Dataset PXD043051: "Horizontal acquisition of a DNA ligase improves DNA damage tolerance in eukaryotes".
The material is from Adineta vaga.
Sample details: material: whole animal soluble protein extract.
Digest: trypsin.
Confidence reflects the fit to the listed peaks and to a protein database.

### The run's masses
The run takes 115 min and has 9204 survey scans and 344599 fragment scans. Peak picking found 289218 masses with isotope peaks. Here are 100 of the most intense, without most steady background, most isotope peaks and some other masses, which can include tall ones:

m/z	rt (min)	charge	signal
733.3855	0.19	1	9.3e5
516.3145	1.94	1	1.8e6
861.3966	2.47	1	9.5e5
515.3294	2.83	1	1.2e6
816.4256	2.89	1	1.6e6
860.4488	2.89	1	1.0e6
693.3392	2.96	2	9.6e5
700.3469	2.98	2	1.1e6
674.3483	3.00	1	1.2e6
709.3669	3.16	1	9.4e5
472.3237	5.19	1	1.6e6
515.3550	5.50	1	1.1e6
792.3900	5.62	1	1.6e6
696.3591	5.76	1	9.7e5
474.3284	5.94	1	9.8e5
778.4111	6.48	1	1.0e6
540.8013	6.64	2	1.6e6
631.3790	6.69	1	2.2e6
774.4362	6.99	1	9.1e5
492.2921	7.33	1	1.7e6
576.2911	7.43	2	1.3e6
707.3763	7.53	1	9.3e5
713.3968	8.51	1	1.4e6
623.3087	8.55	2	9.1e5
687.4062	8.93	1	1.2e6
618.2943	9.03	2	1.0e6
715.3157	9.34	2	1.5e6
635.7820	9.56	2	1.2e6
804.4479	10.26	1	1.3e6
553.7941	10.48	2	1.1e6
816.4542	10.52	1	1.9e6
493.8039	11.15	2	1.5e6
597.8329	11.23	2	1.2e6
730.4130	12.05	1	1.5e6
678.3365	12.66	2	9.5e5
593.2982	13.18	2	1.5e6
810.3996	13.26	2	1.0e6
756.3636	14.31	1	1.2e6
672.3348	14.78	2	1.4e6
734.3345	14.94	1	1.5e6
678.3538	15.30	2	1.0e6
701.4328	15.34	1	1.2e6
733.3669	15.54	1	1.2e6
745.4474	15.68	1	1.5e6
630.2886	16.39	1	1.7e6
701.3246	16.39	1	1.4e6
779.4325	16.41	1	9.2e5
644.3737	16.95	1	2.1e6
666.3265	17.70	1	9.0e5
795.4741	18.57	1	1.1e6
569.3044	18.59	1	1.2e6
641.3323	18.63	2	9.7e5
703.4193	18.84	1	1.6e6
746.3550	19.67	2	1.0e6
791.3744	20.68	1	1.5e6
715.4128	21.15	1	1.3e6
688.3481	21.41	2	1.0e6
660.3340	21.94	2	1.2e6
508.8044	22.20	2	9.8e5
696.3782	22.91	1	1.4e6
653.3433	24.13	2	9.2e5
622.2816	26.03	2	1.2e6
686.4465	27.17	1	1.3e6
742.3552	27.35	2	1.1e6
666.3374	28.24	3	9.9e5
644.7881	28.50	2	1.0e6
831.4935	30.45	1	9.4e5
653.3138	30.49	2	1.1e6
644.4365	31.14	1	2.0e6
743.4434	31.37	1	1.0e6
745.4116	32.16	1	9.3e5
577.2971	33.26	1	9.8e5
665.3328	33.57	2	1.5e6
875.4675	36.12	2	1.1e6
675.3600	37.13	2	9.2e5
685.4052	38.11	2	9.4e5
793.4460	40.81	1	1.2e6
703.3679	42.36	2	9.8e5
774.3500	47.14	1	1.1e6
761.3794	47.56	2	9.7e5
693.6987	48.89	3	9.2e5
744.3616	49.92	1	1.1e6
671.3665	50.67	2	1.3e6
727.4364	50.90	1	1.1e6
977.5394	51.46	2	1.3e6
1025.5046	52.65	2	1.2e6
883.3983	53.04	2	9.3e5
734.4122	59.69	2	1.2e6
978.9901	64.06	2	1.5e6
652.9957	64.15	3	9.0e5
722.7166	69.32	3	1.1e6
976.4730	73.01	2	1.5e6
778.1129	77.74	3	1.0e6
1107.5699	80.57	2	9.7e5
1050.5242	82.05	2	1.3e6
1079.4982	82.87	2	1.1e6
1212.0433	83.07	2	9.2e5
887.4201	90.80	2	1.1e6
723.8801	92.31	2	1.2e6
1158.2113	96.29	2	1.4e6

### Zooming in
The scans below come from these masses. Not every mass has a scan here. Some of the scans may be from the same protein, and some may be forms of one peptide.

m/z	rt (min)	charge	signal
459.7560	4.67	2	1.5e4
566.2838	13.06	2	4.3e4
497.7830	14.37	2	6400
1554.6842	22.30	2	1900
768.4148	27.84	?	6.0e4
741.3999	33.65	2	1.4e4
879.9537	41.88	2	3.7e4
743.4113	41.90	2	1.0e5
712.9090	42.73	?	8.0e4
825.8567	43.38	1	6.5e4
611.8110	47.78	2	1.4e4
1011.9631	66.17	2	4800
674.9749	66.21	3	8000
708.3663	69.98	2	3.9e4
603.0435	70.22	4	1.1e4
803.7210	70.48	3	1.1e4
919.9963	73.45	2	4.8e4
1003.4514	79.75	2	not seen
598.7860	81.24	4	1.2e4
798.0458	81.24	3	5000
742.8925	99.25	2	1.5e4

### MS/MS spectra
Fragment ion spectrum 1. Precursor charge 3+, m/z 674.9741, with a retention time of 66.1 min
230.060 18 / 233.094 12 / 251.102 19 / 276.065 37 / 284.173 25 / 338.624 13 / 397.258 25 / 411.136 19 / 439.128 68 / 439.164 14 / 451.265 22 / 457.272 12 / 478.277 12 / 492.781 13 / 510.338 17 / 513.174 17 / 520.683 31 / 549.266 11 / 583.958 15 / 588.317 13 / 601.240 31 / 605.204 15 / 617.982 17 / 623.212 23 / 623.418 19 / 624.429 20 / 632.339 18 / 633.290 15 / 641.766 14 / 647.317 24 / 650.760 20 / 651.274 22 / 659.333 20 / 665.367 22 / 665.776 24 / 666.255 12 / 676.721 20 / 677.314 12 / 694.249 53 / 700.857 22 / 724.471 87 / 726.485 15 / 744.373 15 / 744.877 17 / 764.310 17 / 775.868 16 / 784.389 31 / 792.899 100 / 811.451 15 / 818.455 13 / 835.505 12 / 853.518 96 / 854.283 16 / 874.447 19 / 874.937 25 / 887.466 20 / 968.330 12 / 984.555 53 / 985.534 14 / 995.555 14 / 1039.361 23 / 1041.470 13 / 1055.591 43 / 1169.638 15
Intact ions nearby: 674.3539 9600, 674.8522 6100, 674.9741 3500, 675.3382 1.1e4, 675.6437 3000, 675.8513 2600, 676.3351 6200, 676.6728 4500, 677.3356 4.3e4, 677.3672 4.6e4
Annotated peaks: 284.173 y2 +HK, 397.258 y3 +I, 510.338 y4 +L, 623.418 y5 +L, 724.471 y6 +T, 853.518 y7 +E, 984.555 y8 +M, 492.781 y8++, 1055.591 y9 +A, 1169.638 y10 +N, 700.857 y12++ +AC(cam), 744.373 y13++ +S, 792.899 y14++ +P, 276.065 b2 +C(cam)D, 439.128 b3 +Y, 623.212 b5 +PS, 694.249 b6 +A, 854.283 b7 +C(cam), 968.330 b8 +N, 1039.361 b9 +A, 835.505 y7-H2O, 784.389 y14-NH3++, 605.204 b5-H2O, 411.136 a3, 666.255 a6, 601.240 internal PSAC(cam)NA, 744.877 y13++ iso1
Leading candidate: C(cam)DYPSAC(cam)NAMETLLIHK
Confidence in the match: near certain, 99%

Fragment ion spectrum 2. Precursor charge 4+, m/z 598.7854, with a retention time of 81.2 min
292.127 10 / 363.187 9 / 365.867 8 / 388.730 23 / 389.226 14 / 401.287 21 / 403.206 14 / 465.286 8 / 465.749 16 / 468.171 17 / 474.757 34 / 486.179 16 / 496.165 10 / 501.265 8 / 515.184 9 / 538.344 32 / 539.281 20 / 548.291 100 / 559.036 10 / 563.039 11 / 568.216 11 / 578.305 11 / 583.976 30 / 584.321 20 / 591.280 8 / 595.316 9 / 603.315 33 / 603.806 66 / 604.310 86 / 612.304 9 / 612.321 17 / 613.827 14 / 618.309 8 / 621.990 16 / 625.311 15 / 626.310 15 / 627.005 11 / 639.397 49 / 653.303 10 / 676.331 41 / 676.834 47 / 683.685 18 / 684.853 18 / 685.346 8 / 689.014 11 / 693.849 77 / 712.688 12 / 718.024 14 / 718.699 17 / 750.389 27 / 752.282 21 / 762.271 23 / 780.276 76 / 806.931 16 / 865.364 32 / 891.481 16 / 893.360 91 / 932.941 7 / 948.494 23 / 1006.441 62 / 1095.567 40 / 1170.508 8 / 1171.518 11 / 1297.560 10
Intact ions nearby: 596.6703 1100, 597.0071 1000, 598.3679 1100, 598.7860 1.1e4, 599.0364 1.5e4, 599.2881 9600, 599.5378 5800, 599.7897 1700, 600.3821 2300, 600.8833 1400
Annotated peaks: 401.287 y3 +LIR, 538.344 y4 +H, 639.397 y5 +T, 388.730 y6++ +H, 891.481 y7 +D, 948.494 y8 +G, 474.757 y8++, 1095.567 y9 +F, 548.291 y9++, 365.867 y9+++, 612.321 y10++ +Q, 693.849 y11++ +Y, 750.389 y12++ +I, 806.931 y13++ +I, 583.976 y14+++ +H, 689.014 y16+++ +WE, 718.024 y17+++ +S, 563.039 y18++++ +P, 780.276 b6, 893.360 b7 +I, 1006.441 b8 +I, 1297.560 b10 +YQ, 465.749 y8-H2O++, 539.281 y9-H2O++, 603.315 y10-H2O++, 603.806 y10-NH3++, 684.853 y11-H2O++, 685.346 y11-NH3++, 496.165 b4-H2O, 762.271 b6-H2O, 752.282 a6, 865.364 a7, 292.127 internal YQ, 604.310 y10-NH3++ iso1
Leading candidate: C(pyrocam)PSWEHIIYQFGDHTHLIR
Confidence in the match: likely, 70%

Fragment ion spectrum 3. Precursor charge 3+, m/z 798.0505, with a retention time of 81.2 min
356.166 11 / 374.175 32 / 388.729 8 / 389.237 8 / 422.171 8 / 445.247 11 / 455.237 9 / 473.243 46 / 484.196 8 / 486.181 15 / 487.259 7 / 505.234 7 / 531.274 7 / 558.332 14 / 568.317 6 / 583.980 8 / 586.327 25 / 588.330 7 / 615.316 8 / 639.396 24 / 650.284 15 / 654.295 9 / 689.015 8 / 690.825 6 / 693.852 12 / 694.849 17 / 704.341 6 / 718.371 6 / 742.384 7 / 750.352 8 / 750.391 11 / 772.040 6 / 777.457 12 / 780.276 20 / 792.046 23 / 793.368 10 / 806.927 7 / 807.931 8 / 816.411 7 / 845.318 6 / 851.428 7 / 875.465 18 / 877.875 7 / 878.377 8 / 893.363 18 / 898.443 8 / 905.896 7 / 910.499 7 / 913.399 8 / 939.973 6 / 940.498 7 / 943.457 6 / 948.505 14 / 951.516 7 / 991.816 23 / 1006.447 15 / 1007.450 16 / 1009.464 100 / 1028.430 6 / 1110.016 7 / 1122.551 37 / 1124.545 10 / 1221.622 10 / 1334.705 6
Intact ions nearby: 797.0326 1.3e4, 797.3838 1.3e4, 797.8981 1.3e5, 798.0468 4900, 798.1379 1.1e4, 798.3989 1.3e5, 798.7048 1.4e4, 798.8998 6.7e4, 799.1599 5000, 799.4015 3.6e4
Annotated peaks: 639.396 y5, 388.729 y6++ +H, 948.505 y8 +GD, 693.852 y11++ +YQF, 750.391 y12++ +I, 806.927 y13++ +I, 875.465 y14++ +H, 939.973 y15++ +E, 689.015 y16+++ +W, 780.276 b6, 893.363 b7 +I, 1006.447 b8 +I, 792.046 p-H2O+++, 1007.450 b8 iso1
Leading candidate: C(pyrocam)PSWEHIIYQFGDHTHLIR
Confidence in the match: long shot, 35%

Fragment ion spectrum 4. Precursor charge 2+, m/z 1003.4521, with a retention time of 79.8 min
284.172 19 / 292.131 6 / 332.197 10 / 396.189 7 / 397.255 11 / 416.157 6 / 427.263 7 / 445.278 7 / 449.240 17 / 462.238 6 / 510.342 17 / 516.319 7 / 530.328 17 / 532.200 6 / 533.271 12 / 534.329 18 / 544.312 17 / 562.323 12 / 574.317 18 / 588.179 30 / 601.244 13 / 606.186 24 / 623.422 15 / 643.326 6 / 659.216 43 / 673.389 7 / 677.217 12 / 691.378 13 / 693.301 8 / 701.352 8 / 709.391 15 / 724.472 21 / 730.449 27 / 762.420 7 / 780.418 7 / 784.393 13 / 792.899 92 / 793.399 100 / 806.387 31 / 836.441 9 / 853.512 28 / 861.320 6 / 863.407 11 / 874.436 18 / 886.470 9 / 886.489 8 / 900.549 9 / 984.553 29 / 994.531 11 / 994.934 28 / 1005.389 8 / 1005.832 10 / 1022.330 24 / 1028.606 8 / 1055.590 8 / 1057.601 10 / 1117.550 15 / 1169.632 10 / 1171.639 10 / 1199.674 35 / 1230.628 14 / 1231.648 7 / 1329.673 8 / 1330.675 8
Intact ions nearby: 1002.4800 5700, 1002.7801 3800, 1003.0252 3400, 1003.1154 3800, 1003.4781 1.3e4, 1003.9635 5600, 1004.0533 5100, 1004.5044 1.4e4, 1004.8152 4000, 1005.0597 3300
Against scan 1, this peptide measures about 17.01 Da lighter. Recurring here: scan 1's y4, y5, y6, y7, y8, y9, y10 and y14++. Moved by the same mass: scan 1's b9 to 1022.330.
Annotated peaks: 284.172 y2 +HK, 397.255 y3 +I, 510.342 y4 +L, 623.422 y5 +L, 724.472 y6 +T, 853.512 y7 +E, 984.553 y8 +M, 1055.590 y9 +A, 1169.632 y10 +N, 1329.673 y11 +C(cam), 792.899 y14++ +PSA, 874.436 y15++ +Y, 606.186 b5, 677.217 b6 +A, 1022.330 b9 +C(cam)NA, 588.179 b5-H2O, 659.216 b6-H2O, 994.934 p-NH3++, 416.157 internal PSAC(cam), 793.399 y14++ iso1, 1330.675 y11 iso1
Leading candidate: C(pyrocam)DYPSAC(cam)NAMETLLIHK
Confidence in the match: likely, 75%

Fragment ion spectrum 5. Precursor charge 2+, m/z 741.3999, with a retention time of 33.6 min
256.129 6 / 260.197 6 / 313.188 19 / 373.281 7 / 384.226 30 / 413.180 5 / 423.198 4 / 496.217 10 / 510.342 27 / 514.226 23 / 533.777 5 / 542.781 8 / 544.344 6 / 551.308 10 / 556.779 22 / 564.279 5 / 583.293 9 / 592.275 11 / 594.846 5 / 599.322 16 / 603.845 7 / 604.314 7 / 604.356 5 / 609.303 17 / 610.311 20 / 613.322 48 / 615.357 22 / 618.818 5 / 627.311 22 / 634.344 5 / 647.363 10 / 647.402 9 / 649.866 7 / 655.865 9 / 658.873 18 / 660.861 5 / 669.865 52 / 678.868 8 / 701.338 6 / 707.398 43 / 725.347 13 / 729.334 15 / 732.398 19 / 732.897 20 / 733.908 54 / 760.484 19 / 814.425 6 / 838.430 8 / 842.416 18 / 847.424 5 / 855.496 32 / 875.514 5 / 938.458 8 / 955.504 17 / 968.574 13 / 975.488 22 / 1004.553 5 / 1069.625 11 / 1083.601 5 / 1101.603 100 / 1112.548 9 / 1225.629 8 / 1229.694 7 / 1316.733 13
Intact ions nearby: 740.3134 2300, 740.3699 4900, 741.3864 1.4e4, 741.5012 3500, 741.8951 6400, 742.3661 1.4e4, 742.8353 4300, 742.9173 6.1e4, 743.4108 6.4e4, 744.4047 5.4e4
Annotated peaks: 544.344 y5, 855.496 y8 +PVD, 647.363 y12++, 627.311 b6, 938.458 b9 +PVD, 583.293 b11++ +VQ, 618.818 b12++ +A, 609.303 b6-H2O, 610.311 b12-NH3++, 732.398 p-H2O++, 732.897 p-NH3++
Leading candidate: TSTHTVPVDVQAVK
Confidence in the match: likely, 65%

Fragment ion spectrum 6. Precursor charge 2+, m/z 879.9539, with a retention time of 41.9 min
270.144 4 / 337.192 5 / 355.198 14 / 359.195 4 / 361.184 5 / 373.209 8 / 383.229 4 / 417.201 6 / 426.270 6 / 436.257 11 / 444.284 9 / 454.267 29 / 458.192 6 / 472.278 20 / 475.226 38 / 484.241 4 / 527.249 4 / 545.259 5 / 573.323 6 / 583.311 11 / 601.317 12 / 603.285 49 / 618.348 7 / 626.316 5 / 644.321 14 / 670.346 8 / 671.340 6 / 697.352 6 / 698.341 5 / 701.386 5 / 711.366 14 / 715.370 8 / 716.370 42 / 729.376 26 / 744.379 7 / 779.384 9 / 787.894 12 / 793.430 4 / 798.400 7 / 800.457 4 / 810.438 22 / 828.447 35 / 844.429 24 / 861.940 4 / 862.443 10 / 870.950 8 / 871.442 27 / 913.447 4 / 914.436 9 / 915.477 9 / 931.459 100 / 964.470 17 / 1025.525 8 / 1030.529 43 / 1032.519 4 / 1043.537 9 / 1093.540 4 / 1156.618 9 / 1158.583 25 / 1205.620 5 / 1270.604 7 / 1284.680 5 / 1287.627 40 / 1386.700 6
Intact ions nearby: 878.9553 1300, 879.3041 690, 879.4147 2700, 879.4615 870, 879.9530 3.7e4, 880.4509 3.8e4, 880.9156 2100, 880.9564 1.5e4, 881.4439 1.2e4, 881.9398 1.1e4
Annotated peaks: 361.184 y3 +EGR, 475.226 y4 +N, 603.285 y5 +Q, 716.370 y6 +L, 844.429 y7 +Q, 931.459 y8 +S, 1030.529 y9 +V, 1158.583 y10 +Q, 1287.627 y11 +E, 644.321 y11++, 1386.700 y12 +V, 744.379 y13++ +T, 787.894 y14++ +S, 373.209 b4, 472.278 b5 +V, 601.317 b6 +E, 729.376 b7 +Q, 828.447 b8 +V, 915.477 b9 +S, 1043.537 b10 +Q, 1156.618 b11 +L, 1284.680 b12 +Q, 913.447 y8-H2O, 914.436 y8-NH3, 1270.604 y11-NH3, 779.384 y14-NH3++, 355.198 b4-H2O, 454.267 b5-H2O, 583.311 b6-H2O, 711.366 b7-H2O, 810.438 b8-H2O, 1025.525 b10-H2O, 444.284 a5, 573.323 a6, 701.386 a7, 800.457 a8, 870.950 p-H2O++, 871.442 p-NH3++, 359.195 internal ASTV, 417.201 internal STVE
Leading candidate: LASTVEQVSQLQNEGR
Confidence in the match: near certain, 99%

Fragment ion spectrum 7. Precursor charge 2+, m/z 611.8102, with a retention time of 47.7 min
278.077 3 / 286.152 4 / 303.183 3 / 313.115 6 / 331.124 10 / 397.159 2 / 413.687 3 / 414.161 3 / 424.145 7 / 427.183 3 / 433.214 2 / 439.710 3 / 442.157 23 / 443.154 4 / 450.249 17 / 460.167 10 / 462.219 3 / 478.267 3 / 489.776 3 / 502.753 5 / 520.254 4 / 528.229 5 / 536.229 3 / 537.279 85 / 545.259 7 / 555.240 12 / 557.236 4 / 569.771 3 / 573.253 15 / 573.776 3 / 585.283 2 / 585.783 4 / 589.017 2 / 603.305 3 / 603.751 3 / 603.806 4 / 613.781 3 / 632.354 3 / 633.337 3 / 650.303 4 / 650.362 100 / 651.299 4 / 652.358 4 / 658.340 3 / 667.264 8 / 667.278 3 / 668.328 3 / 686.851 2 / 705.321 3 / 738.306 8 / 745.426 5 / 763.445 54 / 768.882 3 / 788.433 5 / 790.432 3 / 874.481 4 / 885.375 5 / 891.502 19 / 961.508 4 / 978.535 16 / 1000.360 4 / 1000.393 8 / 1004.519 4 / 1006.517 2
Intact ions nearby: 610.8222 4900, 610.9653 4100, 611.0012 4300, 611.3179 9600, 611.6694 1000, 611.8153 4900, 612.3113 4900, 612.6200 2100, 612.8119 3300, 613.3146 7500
Annotated peaks: 303.183 y3 +GAR, 450.249 y4 +F, 537.279 y5 +S, 650.362 y6 +I, 763.445 y7 +L, 891.502 y8 +Q, 978.535 y9 +S, 489.776 y9++, 460.167 b4, 573.253 b5 +L, 286.152 y3-NH3, 433.214 y4-NH3, 520.254 y5-NH3, 632.354 y6-H2O, 633.337 y6-NH3, 745.426 y7-H2O, 874.481 y8-NH3, 961.508 y9-NH3, 442.157 b4-H2O, 555.240 b5-H2O, 668.328 b6-H2O, 545.259 a5, 603.305 p-NH3++, 313.115 internal DSQ-H2O, 331.124 internal DSQ
Leading candidate: EDSQLISFGAR
Confidence in the match: near certain, 99%

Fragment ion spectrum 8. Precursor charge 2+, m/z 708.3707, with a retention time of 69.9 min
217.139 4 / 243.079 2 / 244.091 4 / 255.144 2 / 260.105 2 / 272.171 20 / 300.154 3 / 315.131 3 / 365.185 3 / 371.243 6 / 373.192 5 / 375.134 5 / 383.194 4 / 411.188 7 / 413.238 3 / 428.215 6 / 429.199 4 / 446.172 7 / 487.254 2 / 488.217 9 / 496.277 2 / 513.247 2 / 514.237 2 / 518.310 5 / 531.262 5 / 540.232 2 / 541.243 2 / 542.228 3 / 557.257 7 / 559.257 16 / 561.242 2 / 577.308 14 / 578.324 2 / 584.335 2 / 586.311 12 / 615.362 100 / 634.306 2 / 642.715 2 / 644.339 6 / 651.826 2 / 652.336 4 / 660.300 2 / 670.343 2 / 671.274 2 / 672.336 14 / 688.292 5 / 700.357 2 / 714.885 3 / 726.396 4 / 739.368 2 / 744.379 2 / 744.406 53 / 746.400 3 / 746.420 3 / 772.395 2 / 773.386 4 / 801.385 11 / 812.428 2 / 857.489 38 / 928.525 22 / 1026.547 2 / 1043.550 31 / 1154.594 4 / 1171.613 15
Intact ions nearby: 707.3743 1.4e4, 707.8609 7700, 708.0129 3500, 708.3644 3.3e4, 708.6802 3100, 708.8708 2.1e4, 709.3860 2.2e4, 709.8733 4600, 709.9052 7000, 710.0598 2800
Annotated peaks: 272.171 y2 +PR, 371.243 y3 +V, 518.310 y4 +F, 615.362 y5 +P, 744.406 y6 +E, 857.489 y7 +L, 928.525 y8 +A, 1043.550 y9 +D, 1171.613 y10 +Q, 586.311 y10++, 651.826 y11++ +M, 373.192 b3 +LMQ, 488.217 b4 +D, 559.257 b5 +A, 672.336 b6 +L, 801.385 b7 +E, 255.144 y2-NH3, 726.396 y6-H2O, 1154.594 y10-NH3, 577.308 y10-H2O++, 541.243 b5-H2O, 542.228 b5-NH3, 217.139 a2, 531.262 a5, 773.386 a7, 244.091 internal QD, 260.105 internal MQ, 300.154 internal DAL, 315.131 internal QDA, 375.134 internal MQD, 428.215 internal QDAL, 429.199 internal DALE, 446.172 internal MQDA, 487.254 internal LEPF
Leading candidate: LMQDALEPFVPR
Confidence in the match: near certain, 99%

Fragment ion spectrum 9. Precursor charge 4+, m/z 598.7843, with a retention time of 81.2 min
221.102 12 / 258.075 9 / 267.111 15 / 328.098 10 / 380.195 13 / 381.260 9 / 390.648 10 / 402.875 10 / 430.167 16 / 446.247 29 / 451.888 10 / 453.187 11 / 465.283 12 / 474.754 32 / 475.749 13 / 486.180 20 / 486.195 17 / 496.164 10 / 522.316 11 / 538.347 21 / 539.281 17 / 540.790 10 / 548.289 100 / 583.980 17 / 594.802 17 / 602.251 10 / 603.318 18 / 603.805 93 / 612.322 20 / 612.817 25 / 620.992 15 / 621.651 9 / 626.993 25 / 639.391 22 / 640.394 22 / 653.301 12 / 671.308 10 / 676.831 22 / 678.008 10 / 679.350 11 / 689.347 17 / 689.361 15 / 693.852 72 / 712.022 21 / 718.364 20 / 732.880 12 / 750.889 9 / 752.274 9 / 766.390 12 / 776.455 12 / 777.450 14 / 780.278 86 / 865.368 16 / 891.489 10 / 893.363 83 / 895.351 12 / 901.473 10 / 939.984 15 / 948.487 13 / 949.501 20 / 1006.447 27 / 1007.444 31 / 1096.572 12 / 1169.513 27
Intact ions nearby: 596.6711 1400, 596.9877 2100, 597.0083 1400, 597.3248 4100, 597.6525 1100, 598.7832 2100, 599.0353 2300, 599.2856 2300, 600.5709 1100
Annotated peaks: 538.347 y4, 639.391 y5 +T, 776.455 y6 +H, 891.489 y7 +D, 446.247 y7++, 474.754 y8++ +G, 548.289 y9++ +F, 612.322 y10++ +Q, 693.852 y11++ +Y, 583.980 y14+++ +HII, 939.984 y15++ +E, 626.993 y15+++, 328.098 b3 +C(pyrocam)PS, 780.278 b6 +WEH, 893.363 b7 +I, 1006.447 b8 +I, 1169.513 b9 +Y, 539.281 y9-H2O++, 603.318 y10-H2O++, 603.805 y10-NH3++, 496.164 b4-H2O, 865.368 a7, 267.111 internal EH, 380.195 internal EHI, 453.187 internal WEH, 465.283 internal THLI, 1007.444 b8 iso1
Leading candidate: C(pyrocam)PSWEHIIYQFGDHTHLIR
Confidence in the match: likely, 70%

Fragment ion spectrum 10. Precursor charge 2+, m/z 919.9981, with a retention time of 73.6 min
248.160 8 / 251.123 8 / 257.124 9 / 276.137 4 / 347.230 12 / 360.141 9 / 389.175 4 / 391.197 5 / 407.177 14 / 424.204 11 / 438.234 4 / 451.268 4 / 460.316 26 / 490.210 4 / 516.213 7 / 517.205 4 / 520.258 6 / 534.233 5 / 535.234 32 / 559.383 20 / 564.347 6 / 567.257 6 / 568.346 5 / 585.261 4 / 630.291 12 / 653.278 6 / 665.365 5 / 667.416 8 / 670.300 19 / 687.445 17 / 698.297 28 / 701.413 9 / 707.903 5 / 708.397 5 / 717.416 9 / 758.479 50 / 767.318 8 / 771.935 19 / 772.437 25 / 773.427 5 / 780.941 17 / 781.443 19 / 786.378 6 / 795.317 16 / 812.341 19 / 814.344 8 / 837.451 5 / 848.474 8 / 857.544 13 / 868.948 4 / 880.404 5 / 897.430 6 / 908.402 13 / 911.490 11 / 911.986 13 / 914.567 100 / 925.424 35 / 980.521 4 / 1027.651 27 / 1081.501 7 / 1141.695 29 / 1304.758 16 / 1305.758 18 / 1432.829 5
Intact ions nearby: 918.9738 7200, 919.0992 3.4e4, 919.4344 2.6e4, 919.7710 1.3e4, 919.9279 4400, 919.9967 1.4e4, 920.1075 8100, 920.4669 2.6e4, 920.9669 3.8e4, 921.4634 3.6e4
Annotated peaks: 248.160 y2 +TK, 347.230 y3 +V, 460.316 y4 +L, 559.383 y5 +V, 687.445 y6 +Q, 758.479 y7 +A, 857.544 y8 +V, 914.567 y9 +G, 1027.651 y10 +I, 1141.695 y11 +N, 1304.758 y12 +Y, 1432.829 y13 +Q, 780.941 y14++ +Q, 407.177 b3 +MFQ, 535.234 b4 +Q, 698.297 b5 +Y, 812.341 b6 +N, 925.424 b7 +I, 707.903 y13-H2O++, 708.397 y13-NH3++, 771.935 y14-H2O++, 795.317 b6-NH3, 908.402 b7-NH3, 251.123 a2, 670.300 a5, 897.430 a7, 911.490 p-NH3++, 257.124 internal QQ, 276.137 internal FQ, 391.197 internal YNI, 534.233 internal QQYN, 567.257 internal FQQY, 772.437 y14-H2O++ iso1, 781.443 y14++ iso1, 911.986 p-NH3++ iso1, 1305.758 y12 iso1
Leading candidate: MFQQYNIGVAQVLVTK
Confidence in the match: near certain, 99%

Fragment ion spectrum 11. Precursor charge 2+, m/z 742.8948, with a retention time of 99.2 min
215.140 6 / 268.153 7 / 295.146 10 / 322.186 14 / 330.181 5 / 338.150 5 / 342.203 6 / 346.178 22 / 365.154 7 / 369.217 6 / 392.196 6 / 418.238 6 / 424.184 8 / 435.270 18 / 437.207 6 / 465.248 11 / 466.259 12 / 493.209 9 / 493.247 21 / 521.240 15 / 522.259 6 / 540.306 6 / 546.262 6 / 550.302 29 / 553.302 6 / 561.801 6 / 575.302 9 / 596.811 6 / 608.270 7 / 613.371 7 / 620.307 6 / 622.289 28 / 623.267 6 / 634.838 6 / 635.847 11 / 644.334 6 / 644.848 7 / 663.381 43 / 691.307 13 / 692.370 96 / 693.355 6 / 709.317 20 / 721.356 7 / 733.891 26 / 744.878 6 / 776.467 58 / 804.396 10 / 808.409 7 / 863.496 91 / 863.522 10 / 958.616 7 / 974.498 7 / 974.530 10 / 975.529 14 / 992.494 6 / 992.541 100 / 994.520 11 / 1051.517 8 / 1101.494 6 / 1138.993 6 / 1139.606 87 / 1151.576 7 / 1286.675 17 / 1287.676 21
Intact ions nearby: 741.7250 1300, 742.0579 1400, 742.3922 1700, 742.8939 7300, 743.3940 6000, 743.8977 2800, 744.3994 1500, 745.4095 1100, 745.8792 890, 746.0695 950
Annotated peaks: 322.186 y2 +FR, 435.270 y3 +L, 550.302 y4 +D, 663.381 y5 +I, 776.467 y6 +L, 863.496 y7 +S, 992.541 y8 +E, 1139.606 y9 +F, 1286.675 y10 +F, 692.370 y11++ +P, 346.178 b3 +TPF, 493.247 b4 +F, 622.289 b5 +E, 709.317 b6 +S, 418.238 y3-NH3, 974.530 y8-H2O, 561.801 y9-NH3++, 634.838 y10-H2O++, 691.307 b6-H2O, 804.396 b7-H2O, 465.248 a4, 733.891 p-H2O++, 295.146 internal FF, 342.203 internal LID, 392.196 internal PFF, 424.184 internal FFE, 521.240 internal PFFE, 608.270 internal PFFES, 721.356 internal PFFESL, 1287.676 y10 iso1
Leading candidate: TPFFESLIDLFR
Confidence in the match: near certain, 99%

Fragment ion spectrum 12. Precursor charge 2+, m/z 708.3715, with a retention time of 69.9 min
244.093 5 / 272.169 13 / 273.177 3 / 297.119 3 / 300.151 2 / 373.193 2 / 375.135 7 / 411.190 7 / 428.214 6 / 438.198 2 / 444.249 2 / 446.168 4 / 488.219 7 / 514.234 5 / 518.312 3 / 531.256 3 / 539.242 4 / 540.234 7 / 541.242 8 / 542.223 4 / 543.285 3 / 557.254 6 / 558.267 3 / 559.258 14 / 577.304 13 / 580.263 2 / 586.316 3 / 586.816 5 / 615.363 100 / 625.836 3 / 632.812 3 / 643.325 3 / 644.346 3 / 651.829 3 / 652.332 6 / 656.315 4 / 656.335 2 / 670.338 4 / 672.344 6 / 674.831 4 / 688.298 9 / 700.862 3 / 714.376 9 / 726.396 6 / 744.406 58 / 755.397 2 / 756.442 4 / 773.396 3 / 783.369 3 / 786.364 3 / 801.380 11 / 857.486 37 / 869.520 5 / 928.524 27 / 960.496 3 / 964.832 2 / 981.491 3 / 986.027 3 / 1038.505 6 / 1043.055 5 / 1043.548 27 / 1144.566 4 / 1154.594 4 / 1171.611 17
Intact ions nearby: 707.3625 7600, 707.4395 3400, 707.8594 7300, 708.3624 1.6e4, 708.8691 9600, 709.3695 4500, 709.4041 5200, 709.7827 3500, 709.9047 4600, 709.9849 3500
Same precursor as scan 8 and at about the same time. Shared peaks include that scan's y5, y6, y7, y8, y9, y10, y10++ and y11++.
Annotated peaks: 272.169 y2 +PR, 518.312 y4 +FV, 615.363 y5 +P, 744.406 y6 +E, 857.486 y7 +L, 928.524 y8 +A, 1043.548 y9 +D, 1171.611 y10 +Q, 586.316 y10++, 651.829 y11++ +M, 373.193 b3 +LMQ, 488.219 b4 +D, 559.258 b5 +A, 672.344 b6 +L, 801.380 b7 +E, 1144.566 b10 +PFV, 726.396 y6-H2O, 1154.594 y10-NH3, 577.304 y10-H2O++, 643.325 y11-NH3++, 541.242 b5-H2O, 542.223 b5-NH3, 783.369 b7-H2O, 644.346 a6, 244.093 internal QD, 375.135 internal MQD, 428.214 internal QDAL, 446.168 internal MQDA
Leading candidate: LMQDALEPFVPR
Confidence in the match: near certain, 99%

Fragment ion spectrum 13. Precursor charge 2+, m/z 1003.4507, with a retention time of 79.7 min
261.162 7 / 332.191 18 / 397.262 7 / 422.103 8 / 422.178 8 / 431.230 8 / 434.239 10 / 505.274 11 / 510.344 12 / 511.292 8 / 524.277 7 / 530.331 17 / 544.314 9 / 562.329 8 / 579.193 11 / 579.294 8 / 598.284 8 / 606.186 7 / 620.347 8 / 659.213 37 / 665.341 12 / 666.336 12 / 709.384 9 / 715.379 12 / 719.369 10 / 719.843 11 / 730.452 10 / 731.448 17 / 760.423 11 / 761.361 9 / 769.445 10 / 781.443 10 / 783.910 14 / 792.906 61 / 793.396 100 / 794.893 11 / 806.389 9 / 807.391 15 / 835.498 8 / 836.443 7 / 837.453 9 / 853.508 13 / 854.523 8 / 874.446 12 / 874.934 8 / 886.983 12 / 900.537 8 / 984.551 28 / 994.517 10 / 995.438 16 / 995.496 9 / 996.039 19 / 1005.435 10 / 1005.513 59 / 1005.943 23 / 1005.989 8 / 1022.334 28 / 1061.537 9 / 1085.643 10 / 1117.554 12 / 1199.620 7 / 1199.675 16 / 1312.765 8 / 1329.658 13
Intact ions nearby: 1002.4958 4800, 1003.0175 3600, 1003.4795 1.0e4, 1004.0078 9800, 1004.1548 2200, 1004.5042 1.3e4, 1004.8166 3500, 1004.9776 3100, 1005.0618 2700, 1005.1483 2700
Compared with scan 1, the neutral mass is about 17.01 Da lighter. The peaks in common include scan 1's y3, y4, y7, y8 and y14++. Shifted by that mass: scan 1's b3 to 422.103, b5 to 606.186, b9 to 1022.334.
Annotated peaks: 397.262 y3 +IHK, 510.344 y4 +L, 853.508 y7 +ETL, 984.551 y8 +M, 1329.658 y11 +C(cam)NA, 665.341 y11++, 792.906 y14++ +PSA, 874.446 y15++ +Y, 422.103 b3 +C(pyrocam)DY, 606.186 b5 +PS, 1022.334 b9, 835.498 y7-H2O, 659.213 b6-H2O
Leading candidate: C(pyrocam)DYPSAC(cam)NAMETLLIHK
Confidence in the match: likely, 75%

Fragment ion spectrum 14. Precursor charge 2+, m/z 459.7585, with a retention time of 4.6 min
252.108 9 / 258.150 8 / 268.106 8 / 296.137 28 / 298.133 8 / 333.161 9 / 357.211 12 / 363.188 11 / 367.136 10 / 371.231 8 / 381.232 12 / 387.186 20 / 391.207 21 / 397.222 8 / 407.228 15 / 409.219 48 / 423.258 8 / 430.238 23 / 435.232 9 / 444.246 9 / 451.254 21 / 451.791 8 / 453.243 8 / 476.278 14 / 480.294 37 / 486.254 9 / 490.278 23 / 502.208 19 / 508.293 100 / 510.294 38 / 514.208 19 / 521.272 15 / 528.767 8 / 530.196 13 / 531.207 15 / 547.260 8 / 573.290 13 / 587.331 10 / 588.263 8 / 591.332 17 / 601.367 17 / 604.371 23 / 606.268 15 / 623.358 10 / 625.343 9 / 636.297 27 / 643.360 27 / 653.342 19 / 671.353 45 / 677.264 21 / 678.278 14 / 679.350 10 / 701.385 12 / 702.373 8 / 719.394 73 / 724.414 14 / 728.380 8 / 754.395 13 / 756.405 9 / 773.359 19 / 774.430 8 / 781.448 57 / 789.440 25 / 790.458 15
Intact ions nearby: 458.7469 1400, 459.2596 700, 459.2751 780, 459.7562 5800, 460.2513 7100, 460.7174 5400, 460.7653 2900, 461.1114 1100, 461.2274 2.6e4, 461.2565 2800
Annotated peaks: 510.294 y4, 781.448 y7 +GTI, 296.137 b3 +HGT, 409.219 b4 +I, 508.293 b5 +V, 671.353 b6 +Y, 391.207 b4-H2O, 490.278 b5-H2O, 653.342 b6-H2O, 754.395 b7-H2O, 480.294 a5, 643.360 a6, 371.231 internal GTIV
Leading candidate: HGTIVYTK
Confidence in the match: near certain, 99%
Likely interfering peptide: FHDNYPK, charge 2, m/z 460.72; its peaks: 407.228 y3, 514.208 b4, 521.272 y4, 636.297 y5, 773.359 y6

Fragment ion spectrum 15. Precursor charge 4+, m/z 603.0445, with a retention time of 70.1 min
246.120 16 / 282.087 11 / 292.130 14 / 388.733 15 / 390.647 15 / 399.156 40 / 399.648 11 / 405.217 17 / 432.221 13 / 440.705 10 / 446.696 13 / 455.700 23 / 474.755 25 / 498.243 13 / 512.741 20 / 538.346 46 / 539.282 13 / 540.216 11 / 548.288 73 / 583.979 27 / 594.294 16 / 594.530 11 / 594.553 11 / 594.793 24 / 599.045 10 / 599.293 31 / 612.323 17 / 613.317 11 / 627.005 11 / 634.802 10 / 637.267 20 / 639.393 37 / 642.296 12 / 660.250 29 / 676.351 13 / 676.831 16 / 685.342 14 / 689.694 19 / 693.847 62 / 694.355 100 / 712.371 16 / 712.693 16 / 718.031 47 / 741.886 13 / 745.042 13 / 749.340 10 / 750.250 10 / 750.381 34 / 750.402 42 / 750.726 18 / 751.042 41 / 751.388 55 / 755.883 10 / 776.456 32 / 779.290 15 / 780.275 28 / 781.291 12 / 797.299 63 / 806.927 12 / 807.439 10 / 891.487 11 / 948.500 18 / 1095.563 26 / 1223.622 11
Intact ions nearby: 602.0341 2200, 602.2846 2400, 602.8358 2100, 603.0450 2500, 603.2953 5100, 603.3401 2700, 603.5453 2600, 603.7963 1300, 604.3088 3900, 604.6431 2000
Annotated peaks: 538.346 y4, 639.393 y5 +T, 776.456 y6 +H, 388.733 y6++, 891.487 y7 +D, 948.500 y8 +G, 474.755 y8++, 1095.563 y9 +F, 548.288 y9++, 1223.622 y10 +Q, 612.323 y10++, 693.847 y11++ +Y, 750.402 y12++ +I, 806.927 y13++ +I, 583.979 y14+++ +H, 718.031 y17+++ +SWE, 750.381 y18+++ +P, 660.250 b5, 797.299 b6 +H, 399.156 b6++, 455.700 b7++ +I, 539.282 y9-H2O++, 685.342 y11-NH3++, 741.886 y12-NH3++, 779.290 b6-H2O, 446.696 b7-H2O++, 292.130 internal YQ, 405.217 internal IYQ, 694.355 y11++ iso1
Leading candidate: C(cam)PSWEHIIYQFGDHTHLIR
Confidence in the match: near certain, 99%

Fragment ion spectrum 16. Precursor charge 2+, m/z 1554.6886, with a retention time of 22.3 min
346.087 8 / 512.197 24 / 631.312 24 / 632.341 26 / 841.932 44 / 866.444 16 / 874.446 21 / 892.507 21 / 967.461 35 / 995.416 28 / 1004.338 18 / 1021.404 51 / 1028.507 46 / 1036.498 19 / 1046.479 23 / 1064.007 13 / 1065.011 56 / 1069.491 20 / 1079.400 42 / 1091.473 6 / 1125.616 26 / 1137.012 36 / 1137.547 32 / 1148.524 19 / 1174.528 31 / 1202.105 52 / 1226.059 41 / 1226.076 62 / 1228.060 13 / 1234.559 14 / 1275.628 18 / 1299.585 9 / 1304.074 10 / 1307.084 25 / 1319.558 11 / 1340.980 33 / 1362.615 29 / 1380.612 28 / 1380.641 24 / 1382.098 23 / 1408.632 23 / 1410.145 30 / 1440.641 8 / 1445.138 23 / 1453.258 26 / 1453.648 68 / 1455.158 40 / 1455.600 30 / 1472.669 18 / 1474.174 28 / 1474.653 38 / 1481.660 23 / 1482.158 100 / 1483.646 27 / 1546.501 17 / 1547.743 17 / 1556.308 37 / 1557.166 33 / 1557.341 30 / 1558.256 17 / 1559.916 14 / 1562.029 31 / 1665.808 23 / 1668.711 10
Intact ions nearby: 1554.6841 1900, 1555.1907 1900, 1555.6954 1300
Annotated peaks: -
Leading candidate: no reliable match

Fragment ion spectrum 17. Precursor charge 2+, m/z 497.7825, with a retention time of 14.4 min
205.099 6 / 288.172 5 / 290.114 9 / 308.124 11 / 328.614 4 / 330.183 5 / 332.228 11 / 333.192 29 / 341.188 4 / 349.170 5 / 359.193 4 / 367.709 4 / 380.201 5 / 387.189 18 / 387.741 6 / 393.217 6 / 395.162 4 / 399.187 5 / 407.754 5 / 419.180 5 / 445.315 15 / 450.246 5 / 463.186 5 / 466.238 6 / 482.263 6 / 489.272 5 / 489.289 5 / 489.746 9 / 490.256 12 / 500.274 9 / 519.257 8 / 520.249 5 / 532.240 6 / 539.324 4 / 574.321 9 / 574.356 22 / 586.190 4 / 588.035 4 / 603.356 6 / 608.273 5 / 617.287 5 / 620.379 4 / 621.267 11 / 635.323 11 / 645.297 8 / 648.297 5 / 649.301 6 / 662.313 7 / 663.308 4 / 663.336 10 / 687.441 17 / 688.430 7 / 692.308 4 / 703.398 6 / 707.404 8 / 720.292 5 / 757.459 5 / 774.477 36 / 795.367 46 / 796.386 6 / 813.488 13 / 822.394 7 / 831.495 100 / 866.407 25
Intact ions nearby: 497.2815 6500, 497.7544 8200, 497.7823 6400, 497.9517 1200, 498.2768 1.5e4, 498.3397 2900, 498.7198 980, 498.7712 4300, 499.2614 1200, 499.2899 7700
Annotated peaks: 445.315 y4, 574.356 y5 +E, 687.441 y6 +I, 774.477 y7 +S, 387.741 y7++, 831.495 y8 +G, 308.124 b3 +YGS, 813.488 y8-H2O, 290.114 b3-H2O, 532.240 b5-H2O, 489.272 p-NH3++, 387.189 internal GSIE
Leading candidate: YGSIEVGK(me)K
Confidence in the match: long shot, 25%
Alternatives: YGSIE(me)VGKK, long shot, 25%

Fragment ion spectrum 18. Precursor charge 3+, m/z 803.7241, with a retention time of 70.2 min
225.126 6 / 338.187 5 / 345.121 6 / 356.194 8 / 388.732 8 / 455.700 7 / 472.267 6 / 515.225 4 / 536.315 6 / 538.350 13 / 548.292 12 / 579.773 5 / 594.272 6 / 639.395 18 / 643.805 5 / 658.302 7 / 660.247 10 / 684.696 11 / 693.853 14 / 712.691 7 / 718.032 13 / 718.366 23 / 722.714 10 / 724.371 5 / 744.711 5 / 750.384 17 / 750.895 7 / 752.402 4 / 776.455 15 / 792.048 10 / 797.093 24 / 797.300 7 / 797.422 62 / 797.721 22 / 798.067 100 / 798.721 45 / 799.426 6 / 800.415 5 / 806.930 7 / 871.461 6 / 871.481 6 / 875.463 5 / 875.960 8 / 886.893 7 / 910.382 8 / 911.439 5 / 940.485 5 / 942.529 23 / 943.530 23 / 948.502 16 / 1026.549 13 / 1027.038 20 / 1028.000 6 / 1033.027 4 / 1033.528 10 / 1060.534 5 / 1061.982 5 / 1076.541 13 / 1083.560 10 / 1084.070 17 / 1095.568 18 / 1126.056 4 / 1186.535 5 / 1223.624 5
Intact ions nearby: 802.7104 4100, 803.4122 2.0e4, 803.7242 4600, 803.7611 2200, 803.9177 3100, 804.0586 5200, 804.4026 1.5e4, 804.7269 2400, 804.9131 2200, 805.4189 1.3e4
Same neutral mass as scan 15, at another charge and at about the same time. Shared peaks include scan 15's y8, y9, y9++, y10, y11++, y12++, y13++ and y17+++.
Annotated peaks: 538.350 y4, 639.395 y5 +T, 776.455 y6 +H, 388.732 y6++, 948.502 y8 +GD, 1095.568 y9 +F, 548.292 y9++, 1223.624 y10 +Q, 693.853 y11++ +Y, 750.384 y12++ +I, 806.930 y13++ +I, 875.463 y14++ +H, 1033.027 y16++ +WE, 1076.541 y17++ +S, 718.032 y17+++, 345.121 b3 +C(cam)PS, 660.247 b5 +WE, 797.300 b6 +H, 910.382 b7 +I, 455.700 b7++, 1186.535 b9 +IY, 797.721 p-H2O+++, 718.366 y17+++ iso1, 875.960 y14++ iso1, 1033.528 y16++ iso1
Leading candidate: C(cam)PSWEHIIYQFGDHTHLIR
Confidence in the match: near certain, 99%

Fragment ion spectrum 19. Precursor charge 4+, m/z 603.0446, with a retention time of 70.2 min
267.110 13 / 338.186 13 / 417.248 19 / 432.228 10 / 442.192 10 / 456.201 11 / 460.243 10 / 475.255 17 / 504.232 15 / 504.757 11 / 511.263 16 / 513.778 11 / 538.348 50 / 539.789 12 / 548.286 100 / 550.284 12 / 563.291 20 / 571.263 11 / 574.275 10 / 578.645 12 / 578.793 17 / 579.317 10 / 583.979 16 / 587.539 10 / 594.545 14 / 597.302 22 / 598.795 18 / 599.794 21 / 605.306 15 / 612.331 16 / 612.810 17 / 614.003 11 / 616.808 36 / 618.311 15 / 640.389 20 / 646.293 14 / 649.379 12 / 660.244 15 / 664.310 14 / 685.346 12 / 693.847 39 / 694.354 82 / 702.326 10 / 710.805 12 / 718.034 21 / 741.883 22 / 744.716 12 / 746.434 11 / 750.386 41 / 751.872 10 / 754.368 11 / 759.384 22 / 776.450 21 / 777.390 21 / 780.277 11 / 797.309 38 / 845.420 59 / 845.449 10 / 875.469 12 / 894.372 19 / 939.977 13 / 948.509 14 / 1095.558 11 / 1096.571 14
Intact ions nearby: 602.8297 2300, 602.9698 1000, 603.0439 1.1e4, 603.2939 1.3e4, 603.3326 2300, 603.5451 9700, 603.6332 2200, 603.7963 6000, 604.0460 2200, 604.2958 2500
Same precursor as scan 15 and at about the same time. Shared peaks include scan 15's y6, y8, y9, y9++, y11++, y12++, y14+++ and y17+++.
Annotated peaks: 538.348 y4, 776.450 y6 +HT, 948.509 y8 +GD, 1095.558 y9 +F, 548.286 y9++, 693.847 y11++ +YQ, 750.386 y12++ +I, 875.469 y14++ +HI, 583.979 y14+++, 939.977 y15++ +E, 718.034 y17+++ +SW, 660.244 b5, 797.309 b6 +H, 685.346 y11-NH3++, 741.883 y12-NH3++, 598.795 p-NH3++++, 1096.571 y9 iso1
Leading candidate: C(cam)PSWEHIIYQFGDHTHLIR
Confidence in the match: near certain, 99%

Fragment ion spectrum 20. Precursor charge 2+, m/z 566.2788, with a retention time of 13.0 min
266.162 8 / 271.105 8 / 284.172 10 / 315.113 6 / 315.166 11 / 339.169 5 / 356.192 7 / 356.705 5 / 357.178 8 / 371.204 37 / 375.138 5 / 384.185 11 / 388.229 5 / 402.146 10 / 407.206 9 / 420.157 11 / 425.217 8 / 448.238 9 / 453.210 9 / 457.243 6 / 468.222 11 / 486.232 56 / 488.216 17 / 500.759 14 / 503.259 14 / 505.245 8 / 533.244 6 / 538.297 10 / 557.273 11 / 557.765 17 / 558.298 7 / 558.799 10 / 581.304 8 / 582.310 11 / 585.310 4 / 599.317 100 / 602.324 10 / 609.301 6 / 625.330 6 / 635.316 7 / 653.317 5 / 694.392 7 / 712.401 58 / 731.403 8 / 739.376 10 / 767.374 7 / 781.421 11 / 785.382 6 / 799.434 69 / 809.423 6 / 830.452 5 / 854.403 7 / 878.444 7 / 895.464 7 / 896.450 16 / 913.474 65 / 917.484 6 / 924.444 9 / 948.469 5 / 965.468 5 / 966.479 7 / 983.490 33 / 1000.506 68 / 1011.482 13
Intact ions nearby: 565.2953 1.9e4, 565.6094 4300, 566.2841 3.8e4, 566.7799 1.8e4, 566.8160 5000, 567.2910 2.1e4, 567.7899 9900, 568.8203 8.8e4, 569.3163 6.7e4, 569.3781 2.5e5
Annotated peaks: 371.204 y3 +HSK, 486.232 y4 +D, 599.317 y5 +I, 712.401 y6 +L, 356.705 y6++, 913.474 y8 +SN, 457.243 y8++, 420.157 b4, 533.244 b5 +L, 468.222 y4-H2O, 581.304 y5-H2O, 694.392 y6-H2O, 809.423 y7-NH3, 895.464 y8-H2O, 896.450 y8-NH3, 448.238 y8-H2O++, 402.146 b4-H2O, 505.245 a5, 557.273 p-H2O++, 557.765 p-NH3++, 315.166 internal SNL, 453.210 internal IDHS
Leading candidate: M(ox)ASNLIDHSK
Confidence in the match: very likely, 90%

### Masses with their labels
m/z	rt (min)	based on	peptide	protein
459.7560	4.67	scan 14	HGTIVYTK	Probable imidazolonepropionase (A0A815F5C1)
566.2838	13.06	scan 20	M(ox)ASNLIDHSK	Glutamate-5-semialdehyde dehydrogenase (A0A814KPX3)
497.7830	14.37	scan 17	YGSIEVGK(me)K (only a guess)	Probable imidazolonepropionase (A0A815F5C1), if the peptide is right
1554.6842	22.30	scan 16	unlabelled	-
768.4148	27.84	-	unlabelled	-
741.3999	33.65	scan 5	TSTHTVPVDVQAVK (uncertain)	a variant or close relative of Glutamate-5-semialdehyde dehydrogenase (A0A814KPX3), if the peptide is right
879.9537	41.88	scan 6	LASTVEQVSQLQNEGR	Glutamate-5-semialdehyde dehydrogenase (A0A814KPX3)
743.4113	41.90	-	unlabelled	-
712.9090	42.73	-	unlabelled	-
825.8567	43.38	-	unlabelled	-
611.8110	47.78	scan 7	EDSQLISFGAR	Glutamate-5-semialdehyde dehydrogenase (A0A814KPX3)
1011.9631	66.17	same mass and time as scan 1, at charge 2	C(cam)DYPSAC(cam)NAMETLLIHK	Glutamate-5-semialdehyde dehydrogenase (A0A814KPX3)
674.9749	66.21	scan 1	C(cam)DYPSAC(cam)NAMETLLIHK	Glutamate-5-semialdehyde dehydrogenase (A0A814KPX3)
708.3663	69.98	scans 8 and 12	LMQDALEPFVPR	Glutamate-5-semialdehyde dehydrogenase (A0A814KPX3)
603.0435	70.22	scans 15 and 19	C(cam)PSWEHIIYQFGDHTHLIR	Probable imidazolonepropionase (A0A815F5C1)
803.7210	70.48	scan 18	C(cam)PSWEHIIYQFGDHTHLIR	Probable imidazolonepropionase (A0A815F5C1)
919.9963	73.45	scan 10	MFQQYNIGVAQVLVTK	Glutamate-5-semialdehyde dehydrogenase (A0A814KPX3)
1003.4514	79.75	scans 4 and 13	C(pyrocam)DYPSAC(cam)NAMETLLIHK (uncertain)	Glutamate-5-semialdehyde dehydrogenase (A0A814KPX3), if the peptide is right
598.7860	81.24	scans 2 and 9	C(pyrocam)PSWEHIIYQFGDHTHLIR (uncertain)	Probable imidazolonepropionase (A0A815F5C1), if the peptide is right
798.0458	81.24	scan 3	C(pyrocam)PSWEHIIYQFGDHTHLIR (only a guess)	Probable imidazolonepropionase (A0A815F5C1), if the peptide is right
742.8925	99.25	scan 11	TPFFESLIDLFR	a variant or close relative of Glutamate-5-semialdehyde dehydrogenase (A0A814KPX3)

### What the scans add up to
- Scans 1, 6, 7, 8, 10, 11, 12 and 20: 7 peptides of Glutamate-5-semialdehyde dehydrogenase (EDS130_LOCUS17589, A0A814KPX3, Adineta ricciae) or of its close relatives. Scans 4, 5 and 13 may belong here too.
- Scans 14, 15, 18 and 19: 2 peptides of Probable imidazolonepropionase (JYZ213_LOCUS33597, A0A815F5C1, Adineta steineri). These scans cover residues 398-416 and 421-428 of its 430 residues. Scans 2, 3, 9 and 17 may belong here too.